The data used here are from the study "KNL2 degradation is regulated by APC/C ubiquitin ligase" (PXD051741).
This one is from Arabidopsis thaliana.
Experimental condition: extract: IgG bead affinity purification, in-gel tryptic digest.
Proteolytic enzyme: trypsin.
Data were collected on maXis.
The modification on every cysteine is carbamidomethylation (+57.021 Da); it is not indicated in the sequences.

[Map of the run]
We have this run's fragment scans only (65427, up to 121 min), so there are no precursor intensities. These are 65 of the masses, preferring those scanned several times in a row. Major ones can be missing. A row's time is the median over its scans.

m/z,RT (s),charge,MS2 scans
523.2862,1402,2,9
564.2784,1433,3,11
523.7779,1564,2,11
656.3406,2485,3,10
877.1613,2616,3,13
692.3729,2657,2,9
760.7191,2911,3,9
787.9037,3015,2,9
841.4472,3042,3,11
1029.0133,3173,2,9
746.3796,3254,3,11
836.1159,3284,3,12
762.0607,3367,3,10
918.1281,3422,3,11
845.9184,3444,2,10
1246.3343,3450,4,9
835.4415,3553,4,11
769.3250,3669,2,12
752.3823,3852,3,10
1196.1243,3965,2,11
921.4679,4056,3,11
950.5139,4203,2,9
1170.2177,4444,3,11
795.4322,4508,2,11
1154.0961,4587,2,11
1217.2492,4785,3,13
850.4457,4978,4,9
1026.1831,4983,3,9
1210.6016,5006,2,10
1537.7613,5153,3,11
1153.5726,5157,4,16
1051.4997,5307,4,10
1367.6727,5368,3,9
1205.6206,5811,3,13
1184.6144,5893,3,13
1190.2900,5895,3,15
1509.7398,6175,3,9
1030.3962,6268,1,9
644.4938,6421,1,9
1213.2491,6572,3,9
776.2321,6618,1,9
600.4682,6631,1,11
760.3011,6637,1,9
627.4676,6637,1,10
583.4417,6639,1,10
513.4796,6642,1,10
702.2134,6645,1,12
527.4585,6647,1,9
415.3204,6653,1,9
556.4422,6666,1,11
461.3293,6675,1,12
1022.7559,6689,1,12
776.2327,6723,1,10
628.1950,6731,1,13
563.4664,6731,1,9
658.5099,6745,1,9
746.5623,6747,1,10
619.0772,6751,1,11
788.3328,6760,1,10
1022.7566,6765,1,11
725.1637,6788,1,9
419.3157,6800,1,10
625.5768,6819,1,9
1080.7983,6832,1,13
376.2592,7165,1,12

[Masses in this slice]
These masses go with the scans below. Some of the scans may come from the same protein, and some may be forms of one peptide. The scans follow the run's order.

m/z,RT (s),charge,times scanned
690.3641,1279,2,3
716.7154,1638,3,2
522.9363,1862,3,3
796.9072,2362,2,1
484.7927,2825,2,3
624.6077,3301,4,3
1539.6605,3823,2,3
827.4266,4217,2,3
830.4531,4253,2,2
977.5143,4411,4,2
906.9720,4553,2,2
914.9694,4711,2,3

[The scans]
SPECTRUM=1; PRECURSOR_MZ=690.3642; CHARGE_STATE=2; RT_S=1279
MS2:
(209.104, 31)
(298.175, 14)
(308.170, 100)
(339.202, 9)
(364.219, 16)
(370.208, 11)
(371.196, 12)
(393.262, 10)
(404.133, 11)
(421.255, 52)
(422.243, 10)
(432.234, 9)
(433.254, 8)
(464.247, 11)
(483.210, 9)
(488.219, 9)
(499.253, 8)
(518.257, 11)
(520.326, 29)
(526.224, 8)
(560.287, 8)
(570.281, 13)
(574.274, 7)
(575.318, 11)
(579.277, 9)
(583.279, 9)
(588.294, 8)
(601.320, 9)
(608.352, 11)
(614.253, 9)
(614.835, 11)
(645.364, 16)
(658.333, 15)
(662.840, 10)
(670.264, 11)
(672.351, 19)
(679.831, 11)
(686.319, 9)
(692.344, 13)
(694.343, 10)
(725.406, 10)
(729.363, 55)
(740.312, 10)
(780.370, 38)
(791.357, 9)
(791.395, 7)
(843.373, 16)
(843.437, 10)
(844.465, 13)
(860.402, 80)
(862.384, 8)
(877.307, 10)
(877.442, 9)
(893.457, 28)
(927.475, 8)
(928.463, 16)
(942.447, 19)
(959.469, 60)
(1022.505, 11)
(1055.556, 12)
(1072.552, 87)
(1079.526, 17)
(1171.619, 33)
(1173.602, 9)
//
Candidate sequences:
- AHVIVMGATNRPN: high, 99%
Peak assignments: b2+ = 209.104 | b3+ = 308.170 | a4+ = 393.262 | b4+ = 421.255 | b5+ = 520.326 | y6+ = 672.351 | y7+ = 729.363 | y8-NH3+ = 843.373 | y8+ = 860.402 | y9-NH3+ = 942.447 | y9+ = 959.469 | y10+ = 1072.552 | y11+ = 1171.619

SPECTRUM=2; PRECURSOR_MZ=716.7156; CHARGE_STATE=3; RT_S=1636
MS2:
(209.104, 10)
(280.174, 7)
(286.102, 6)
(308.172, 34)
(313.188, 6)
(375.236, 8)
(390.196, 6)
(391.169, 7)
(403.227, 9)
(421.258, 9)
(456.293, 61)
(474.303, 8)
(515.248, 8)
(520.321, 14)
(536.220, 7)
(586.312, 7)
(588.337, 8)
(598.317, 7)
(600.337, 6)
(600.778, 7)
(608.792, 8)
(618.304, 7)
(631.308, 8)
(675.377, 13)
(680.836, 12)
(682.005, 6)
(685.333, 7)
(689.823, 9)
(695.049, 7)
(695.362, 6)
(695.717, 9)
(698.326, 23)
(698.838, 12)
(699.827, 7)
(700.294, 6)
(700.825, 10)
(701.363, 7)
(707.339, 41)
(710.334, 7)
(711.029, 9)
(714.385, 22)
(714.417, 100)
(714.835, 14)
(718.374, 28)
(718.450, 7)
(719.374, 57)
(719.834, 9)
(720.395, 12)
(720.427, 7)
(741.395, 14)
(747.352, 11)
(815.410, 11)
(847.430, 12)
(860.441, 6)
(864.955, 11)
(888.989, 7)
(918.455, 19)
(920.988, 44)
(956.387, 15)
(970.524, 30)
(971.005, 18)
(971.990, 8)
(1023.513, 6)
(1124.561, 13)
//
Relative to scan 1, this peptide measures about 768.41 Da heavier. Shared peaks include scan 1's b2+, b3+, b4+ and b5+.
Candidate sequences:
- AHVIVM[Oxidation]GATNRPNSIDPALR: fairly high, 90%
Peak assignments: b2+ = 209.104 | a3+ = 280.174 | b3+ = 308.172 | b4+ = 421.258 | y4+ = 456.293 | b5+ = 520.321 | y14++ = 741.395 | y17-CH4SO++ = 888.989 | y17++ = 920.988 | y18++ = 970.524

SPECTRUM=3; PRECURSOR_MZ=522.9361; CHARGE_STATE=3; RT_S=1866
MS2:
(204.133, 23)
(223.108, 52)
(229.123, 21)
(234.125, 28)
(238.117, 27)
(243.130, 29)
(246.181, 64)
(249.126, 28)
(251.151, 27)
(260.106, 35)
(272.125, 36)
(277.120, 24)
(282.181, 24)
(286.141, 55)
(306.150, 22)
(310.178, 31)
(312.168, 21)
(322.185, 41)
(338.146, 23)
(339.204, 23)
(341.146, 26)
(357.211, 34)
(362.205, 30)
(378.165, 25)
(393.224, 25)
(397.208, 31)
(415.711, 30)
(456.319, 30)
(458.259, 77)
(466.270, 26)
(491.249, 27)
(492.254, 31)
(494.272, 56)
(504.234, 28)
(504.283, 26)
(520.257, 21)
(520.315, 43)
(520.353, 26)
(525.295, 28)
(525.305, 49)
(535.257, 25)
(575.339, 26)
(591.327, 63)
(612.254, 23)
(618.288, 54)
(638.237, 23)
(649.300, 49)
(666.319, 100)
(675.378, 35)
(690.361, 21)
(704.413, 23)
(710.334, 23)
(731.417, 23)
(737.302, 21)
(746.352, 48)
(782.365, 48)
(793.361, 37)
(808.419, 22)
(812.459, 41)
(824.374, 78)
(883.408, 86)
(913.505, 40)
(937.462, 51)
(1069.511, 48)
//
Candidate sequences:
- LGDVISVHQCPDVK: high, 99%
Peak assignments: y2+ = 246.181 | b3+ = 286.141 | y4+ = 458.259 | y9++ = 535.257 | y5+ = 618.288 | y6+ = 746.352 | y7+ = 883.408 | y9+ = 1069.511

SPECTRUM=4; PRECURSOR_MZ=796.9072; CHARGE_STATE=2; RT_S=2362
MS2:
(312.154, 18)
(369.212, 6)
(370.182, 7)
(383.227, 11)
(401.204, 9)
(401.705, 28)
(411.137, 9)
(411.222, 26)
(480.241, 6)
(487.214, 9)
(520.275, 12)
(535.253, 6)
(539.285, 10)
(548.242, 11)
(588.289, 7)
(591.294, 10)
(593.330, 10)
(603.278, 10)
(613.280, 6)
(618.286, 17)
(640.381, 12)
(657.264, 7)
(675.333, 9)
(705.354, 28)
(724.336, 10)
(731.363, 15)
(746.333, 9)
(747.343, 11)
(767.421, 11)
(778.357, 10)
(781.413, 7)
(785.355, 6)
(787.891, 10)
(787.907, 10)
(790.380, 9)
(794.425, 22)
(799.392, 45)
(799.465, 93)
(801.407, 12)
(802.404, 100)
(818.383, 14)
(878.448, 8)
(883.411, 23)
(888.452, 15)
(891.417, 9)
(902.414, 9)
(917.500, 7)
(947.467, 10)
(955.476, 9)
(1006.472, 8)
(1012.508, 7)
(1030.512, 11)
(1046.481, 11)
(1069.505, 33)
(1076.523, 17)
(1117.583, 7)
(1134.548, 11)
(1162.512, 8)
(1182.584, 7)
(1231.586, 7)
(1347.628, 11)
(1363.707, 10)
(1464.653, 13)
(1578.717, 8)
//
Candidate sequences:
- [Delta:H(2)C(2)]-LGDVISVHQCPDVK: very low, 35%
- something else: medium, 65%
Peak assignments: b3+ = 312.154 | a4+ = 383.227 | b4+ = 411.222 | y9++ = 535.253 | b6-H2O+ = 593.330 | y5+ = 618.286 | precursor-H2O++ = 787.907 | y7+ = 883.411 | y9+ = 1069.505 | y10+ = 1182.584 | b12+ = 1347.628

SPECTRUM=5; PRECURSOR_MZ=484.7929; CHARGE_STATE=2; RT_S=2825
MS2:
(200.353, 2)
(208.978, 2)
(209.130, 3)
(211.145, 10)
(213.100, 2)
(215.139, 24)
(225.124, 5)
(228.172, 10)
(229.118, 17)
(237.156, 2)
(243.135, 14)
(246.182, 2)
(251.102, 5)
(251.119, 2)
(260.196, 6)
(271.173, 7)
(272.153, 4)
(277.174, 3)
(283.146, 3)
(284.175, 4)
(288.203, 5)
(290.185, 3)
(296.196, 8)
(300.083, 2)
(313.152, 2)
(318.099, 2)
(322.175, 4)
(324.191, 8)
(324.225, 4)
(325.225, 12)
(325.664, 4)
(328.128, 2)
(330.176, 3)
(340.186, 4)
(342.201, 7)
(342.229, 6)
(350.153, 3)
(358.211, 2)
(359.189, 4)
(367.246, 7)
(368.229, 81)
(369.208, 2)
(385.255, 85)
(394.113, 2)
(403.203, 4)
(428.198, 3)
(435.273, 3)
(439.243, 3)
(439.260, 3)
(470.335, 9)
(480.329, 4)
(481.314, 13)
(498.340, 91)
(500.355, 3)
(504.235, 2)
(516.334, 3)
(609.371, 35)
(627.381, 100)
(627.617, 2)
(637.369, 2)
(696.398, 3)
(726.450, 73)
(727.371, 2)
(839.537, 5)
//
Candidate sequences:
- ELVELPLR: fairly high, 95%
Peak assignments: internal LP = 211.145 | a2+ = 215.139 | b2-H2O+ = 225.124 | internal VE = 229.118 | b2+ = 243.135 | y2-NH3+ = 271.173 | y2+ = 288.203 | internal ELP-H2O = 322.175 | b3-H2O+ = 324.191 | internal ELP = 340.186 | b3+ = 342.201 | y3-H2O+ = 367.246 | y3-NH3+ = 368.229 | y3+ = 385.255 | y4-H2O+ = 480.329 | y4-NH3+ = 481.314 | y4+ = 498.340 | y5-H2O+ = 609.371 | y5+ = 627.381 | y6+ = 726.450 | y7+ = 839.537

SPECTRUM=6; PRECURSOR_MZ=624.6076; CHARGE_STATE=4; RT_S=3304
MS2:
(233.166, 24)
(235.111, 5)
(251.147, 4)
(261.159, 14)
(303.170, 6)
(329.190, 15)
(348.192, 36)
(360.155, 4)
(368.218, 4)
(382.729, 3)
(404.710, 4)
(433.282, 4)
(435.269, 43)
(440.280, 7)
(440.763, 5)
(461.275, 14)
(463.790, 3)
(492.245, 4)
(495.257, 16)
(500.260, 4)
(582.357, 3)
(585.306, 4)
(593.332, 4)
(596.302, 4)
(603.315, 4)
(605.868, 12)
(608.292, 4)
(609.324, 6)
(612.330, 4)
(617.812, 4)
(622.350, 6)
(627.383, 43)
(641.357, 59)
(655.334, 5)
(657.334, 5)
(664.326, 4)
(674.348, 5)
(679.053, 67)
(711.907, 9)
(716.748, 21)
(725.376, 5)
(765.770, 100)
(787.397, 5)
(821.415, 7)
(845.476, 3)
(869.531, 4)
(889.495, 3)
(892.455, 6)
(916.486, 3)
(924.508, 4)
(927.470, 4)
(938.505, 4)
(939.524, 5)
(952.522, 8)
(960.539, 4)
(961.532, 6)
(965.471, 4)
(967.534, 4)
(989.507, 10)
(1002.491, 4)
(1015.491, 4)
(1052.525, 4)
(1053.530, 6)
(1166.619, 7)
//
Candidate sequences:
- TVFIIGATNRPDIIDSALLRPGR: fairly high, 90%
Peak assignments: internal FI-CO = 233.166 | internal FI = 261.159 | y3+ = 329.190 | b3+ = 348.192 | a4+ = 433.282 | y8++ = 435.269 | b4+ = 461.275 | y11++ = 605.868 | y17+++ = 622.350 | y18+++ = 641.357 | y19+++ = 679.053 | y13++ = 711.907 | y20+++ = 716.748 | y21+++ = 765.770 | y8+ = 869.531 | y17-NH3++ = 924.508 | y18-H2O++ = 952.522 | y18++ = 961.532 | y9-NH3+ = 967.534

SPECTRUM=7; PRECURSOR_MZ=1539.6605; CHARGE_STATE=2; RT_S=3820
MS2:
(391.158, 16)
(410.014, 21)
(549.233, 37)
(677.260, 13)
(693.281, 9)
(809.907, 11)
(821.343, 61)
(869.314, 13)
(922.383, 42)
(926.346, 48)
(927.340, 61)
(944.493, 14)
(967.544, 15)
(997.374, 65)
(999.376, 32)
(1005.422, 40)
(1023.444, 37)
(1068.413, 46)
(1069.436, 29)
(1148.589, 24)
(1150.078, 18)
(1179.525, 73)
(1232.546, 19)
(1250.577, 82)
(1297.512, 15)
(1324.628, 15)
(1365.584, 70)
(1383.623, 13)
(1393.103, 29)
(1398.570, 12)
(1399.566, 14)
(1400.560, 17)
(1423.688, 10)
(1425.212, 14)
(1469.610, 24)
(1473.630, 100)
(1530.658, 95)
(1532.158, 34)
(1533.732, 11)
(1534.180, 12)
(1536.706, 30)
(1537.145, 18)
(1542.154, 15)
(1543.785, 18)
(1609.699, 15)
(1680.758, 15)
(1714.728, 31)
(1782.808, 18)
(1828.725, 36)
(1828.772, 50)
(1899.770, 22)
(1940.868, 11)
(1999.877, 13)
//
Candidate sequences:
- FENSAGSGATTGVADPFATSAAAAGDDDDLYN: high, 99%
Peak assignments: b3+ = 391.158 | b5+ = 549.233 | b7+ = 693.281 | b9+ = 821.343 | y7+ = 869.314 | b10+ = 922.383 | y8+ = 926.346 | y9+ = 997.374 | b11-H2O+ = 1005.422 | b11+ = 1023.444 | y10+ = 1068.413 | b13+ = 1179.525 | b14-H2O+ = 1232.546 | b14+ = 1250.577 | y13+ = 1297.512 | b15+ = 1365.584 | y14+ = 1398.570 | y14+ isotope = 1399.566 | y14+ 2nd isotope = 1400.560 | y15+ = 1469.610 | precursor-H2O++ = 1530.658 | b17+ = 1609.699 | b18+ = 1680.758 | y18+ = 1828.772 | y19+ = 1899.770

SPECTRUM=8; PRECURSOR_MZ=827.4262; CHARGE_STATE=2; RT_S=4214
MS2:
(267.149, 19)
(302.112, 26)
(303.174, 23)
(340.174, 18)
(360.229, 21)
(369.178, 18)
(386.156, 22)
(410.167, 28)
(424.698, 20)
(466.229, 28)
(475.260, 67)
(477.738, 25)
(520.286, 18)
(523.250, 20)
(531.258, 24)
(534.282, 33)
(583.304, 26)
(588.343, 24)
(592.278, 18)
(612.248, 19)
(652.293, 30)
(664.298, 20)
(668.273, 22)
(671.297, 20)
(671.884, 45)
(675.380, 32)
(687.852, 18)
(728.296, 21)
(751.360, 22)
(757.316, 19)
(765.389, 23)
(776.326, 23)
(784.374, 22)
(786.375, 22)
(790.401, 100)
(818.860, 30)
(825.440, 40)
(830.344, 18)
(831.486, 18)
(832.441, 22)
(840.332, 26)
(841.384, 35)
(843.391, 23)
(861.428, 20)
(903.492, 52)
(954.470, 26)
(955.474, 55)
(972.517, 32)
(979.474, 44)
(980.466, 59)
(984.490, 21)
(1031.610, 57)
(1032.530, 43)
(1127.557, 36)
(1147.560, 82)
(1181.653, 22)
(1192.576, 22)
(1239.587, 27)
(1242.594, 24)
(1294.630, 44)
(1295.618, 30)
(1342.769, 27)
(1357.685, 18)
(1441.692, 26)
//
Candidate sequences:
- VLFFDELDSIATQR: high, 99%
Peak assignments: y2+ = 303.174 | b3+ = 360.229 | internal FFD = 410.167 | y4+ = 475.260 | internal LFFD = 523.250 | y5+ = 588.343 | y6+ = 675.380 | b6+ = 751.360 | y7+ = 790.401 | y8+ = 903.492 | b8+ = 979.474 | y9+ = 1032.530 | y10+ = 1147.560 | y11+ = 1294.630 | y12+ = 1441.692

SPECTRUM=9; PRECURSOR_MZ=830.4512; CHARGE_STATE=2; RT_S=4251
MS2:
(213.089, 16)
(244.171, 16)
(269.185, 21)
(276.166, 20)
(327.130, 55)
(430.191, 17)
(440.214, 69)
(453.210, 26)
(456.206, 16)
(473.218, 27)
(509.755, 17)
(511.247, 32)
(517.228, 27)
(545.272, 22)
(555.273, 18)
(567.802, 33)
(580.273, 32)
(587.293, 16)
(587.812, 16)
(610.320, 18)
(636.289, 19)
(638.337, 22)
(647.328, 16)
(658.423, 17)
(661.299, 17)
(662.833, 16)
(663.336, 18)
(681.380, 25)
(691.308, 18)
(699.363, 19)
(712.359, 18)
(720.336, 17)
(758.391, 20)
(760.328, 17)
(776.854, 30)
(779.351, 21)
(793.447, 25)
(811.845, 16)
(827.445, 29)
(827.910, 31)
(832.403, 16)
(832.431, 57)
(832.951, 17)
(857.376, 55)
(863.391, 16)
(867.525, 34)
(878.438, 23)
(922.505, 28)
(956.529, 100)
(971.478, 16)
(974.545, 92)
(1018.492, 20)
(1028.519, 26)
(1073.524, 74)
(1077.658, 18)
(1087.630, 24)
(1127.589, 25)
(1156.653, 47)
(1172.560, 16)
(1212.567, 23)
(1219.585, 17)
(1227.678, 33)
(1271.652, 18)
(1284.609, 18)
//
Candidate sequences:
- VSTVDALGQMVGLITR: very low, 35%
- something else: medium, 65%
Peak assignments: y2+ = 276.166 | b6-H2O+ = 555.273 | y6+ = 658.423 | y9-H2O+ = 956.529 | y9+ = 974.545 | y10+ = 1087.630 | b13+ = 1271.652

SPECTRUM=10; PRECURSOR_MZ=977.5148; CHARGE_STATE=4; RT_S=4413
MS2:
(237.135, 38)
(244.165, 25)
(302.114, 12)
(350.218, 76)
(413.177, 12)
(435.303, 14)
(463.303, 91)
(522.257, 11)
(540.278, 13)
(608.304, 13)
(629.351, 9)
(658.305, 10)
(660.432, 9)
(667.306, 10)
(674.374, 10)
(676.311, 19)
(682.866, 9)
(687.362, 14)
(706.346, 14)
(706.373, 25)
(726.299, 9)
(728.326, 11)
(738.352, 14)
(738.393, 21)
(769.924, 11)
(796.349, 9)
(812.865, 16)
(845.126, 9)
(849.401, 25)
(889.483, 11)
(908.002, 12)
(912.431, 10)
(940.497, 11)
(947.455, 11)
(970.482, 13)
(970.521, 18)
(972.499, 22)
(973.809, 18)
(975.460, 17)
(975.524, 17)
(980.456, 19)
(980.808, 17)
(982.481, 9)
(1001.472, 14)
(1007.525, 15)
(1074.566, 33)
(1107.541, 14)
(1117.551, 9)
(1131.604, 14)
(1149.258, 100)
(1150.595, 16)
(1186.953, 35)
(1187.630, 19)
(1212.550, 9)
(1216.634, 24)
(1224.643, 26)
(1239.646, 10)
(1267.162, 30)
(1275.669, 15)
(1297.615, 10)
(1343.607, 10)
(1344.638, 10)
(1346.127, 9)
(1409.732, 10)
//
Candidate sequences:
- VHILPVDDTVEGVTGNLFDAYLKPYFLEAYRPVR: fairly high, 90%
Peak assignments: b2+ = 237.135 | b3+ = 350.218 | b4+ = 463.303 | y15+++ = 629.351 | b14++ = 738.393 | y12++ = 769.924 | y21+++ = 845.126 | b8+ = 889.483 | y14++ = 908.002 | b9-H2O+ = 972.499 | y17++ = 1074.566 | y20++ = 1216.634 | y21++ = 1267.162 | b12+ = 1275.669 | y24++ = 1409.732

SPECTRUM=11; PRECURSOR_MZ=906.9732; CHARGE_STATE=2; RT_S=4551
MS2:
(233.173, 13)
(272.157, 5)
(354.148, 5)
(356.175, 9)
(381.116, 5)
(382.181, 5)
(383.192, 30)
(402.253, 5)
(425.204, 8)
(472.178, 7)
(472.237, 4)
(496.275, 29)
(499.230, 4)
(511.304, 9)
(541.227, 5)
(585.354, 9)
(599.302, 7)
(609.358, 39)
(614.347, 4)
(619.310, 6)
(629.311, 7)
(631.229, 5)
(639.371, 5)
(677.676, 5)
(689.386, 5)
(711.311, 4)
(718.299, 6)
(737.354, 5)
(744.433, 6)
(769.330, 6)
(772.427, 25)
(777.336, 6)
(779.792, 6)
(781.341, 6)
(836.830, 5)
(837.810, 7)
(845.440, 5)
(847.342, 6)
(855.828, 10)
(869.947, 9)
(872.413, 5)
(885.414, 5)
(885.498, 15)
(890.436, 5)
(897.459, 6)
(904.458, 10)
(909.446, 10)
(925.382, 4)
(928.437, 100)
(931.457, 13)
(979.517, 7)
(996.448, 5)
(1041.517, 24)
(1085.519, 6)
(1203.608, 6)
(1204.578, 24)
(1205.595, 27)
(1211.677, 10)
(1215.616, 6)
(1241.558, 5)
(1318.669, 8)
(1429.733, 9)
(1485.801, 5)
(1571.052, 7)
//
Candidate sequences:
- [Delta:H(2)C(2)]-LDQLIYIPLPDEDSR: low, 40%
- something else: low, 60%
Peak assignments: b3+ = 383.192 | b4+ = 496.275 | b5+ = 609.358 | y6+ = 718.299 | b6+ = 772.427 | b7+ = 885.498 | y8+ = 928.437 | y9+ = 1041.517 | y10+ = 1204.578

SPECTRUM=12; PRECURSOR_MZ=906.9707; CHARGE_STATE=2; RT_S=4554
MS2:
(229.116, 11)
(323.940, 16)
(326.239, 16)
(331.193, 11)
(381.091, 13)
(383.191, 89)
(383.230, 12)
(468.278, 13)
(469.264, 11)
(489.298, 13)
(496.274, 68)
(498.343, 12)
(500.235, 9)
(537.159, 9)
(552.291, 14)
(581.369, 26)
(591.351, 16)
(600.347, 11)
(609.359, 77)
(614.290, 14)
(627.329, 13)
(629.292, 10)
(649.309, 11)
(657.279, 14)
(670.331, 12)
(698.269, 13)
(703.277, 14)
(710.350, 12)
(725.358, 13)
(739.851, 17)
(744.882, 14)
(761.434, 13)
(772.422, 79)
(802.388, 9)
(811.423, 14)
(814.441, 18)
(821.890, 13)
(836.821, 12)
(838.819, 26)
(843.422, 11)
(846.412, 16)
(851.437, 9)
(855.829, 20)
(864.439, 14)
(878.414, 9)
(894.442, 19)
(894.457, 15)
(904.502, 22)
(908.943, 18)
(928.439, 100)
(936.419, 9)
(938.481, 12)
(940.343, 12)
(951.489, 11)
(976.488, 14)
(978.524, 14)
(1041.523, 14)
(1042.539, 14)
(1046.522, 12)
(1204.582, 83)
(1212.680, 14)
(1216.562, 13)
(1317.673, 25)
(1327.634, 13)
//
Candidate sequences:
- [Delta:H(2)C(2)]-LDQLIYIPLPDEDSR: low, 40%
- something else: low, 60%
Peak assignments: b3+ = 383.191 | a4+ = 468.278 | b4+ = 496.274 | a5+ = 581.369 | b5-H2O+ = 591.351 | b5+ = 609.359 | b6+ = 772.422 | y8+ = 928.439 | y9+ = 1041.523 | y10+ = 1204.582 | y11+ = 1317.673

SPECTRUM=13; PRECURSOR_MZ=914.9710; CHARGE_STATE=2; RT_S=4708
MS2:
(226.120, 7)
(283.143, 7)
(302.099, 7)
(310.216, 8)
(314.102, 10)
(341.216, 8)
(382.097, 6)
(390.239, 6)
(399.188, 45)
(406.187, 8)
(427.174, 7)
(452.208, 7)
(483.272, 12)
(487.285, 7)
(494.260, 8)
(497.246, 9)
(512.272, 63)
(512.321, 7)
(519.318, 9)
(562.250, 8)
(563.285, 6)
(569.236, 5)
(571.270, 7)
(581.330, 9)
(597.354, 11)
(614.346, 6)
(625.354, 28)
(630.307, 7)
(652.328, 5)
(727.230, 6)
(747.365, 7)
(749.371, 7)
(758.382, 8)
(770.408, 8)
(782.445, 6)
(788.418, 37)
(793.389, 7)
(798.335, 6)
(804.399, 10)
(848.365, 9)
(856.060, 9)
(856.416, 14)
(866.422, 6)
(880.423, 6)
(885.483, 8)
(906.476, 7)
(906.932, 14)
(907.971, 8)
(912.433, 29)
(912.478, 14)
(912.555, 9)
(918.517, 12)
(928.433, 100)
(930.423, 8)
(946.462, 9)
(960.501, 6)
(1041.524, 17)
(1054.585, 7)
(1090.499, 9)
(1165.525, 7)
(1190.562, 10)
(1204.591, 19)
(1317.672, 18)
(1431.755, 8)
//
Candidate sequences:
- [Acetyl]-LDQLIYIPLPDEDSR: low, 40%
- something else: low, 60%
Peak assignments: internal LIY = 390.239 | b3+ = 399.188 | b4-H2O+ = 494.260 | b4+ = 512.272 | b5+ = 625.354 | b6-H2O+ = 770.408 | b6+ = 788.418 | y8+ = 928.433 | y9+ = 1041.524 | y10+ = 1204.591 | y11+ = 1317.672

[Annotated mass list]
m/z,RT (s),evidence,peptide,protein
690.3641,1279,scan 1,AHVIVMGATNRPN,CDC48A (or a close relative)
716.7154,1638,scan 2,AHVIVM[Oxidation]GATNRPNSIDPALR,CDC48A (or a close relative)
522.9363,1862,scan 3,LGDVISVHQCPDVK,CDC48A (or a close relative)
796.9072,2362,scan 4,[Delta:H(2)C(2)]-LGDVISVHQCPDVK (only a guess),"CDC48A (or a close relative), if the peptide is right"
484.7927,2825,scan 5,ELVELPLR,CDC48A (or a close relative)
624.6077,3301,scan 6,TVFIIGATNRPDIIDSALLRPGR,CDC48A (or a close relative)
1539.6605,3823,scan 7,FENSAGSGATTGVADPFATSAAAAGDDDDLYN,CDC48A
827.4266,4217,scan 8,VLFFDELDSIATQR,CDC48A (or a close relative)
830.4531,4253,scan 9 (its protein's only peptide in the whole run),VSTVDALGQMVGLITR (only a guess),"SGR6, if the peptide is right (rests on one peptide)"
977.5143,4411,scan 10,VHILPVDDTVEGVTGNLFDAYLKPYFLEAYRPVR,CDC48A (or a close relative)
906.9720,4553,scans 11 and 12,[Delta:H(2)C(2)]-LDQLIYIPLPDEDSR (only a guess),"CDC48A (or a close relative), if the peptide is right"
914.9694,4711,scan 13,[Acetyl]-LDQLIYIPLPDEDSR (only a guess),"CDC48A (or a close relative), if the peptide is right"

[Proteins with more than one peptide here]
- Scans 1, 2, 3, 5, 6, 7, 8 and 10: 8 peptides of Cell division control protein 48 homolog A (CDC48A, P54609). These scans cover residues 100-113, 118-151, 221-228, 342-361, 576-589, 620-642 and 778-809 of its 809 residues. 7 of the peptides could also come from a close relative. Scans 4, 11, 12 and 13 may belong here too.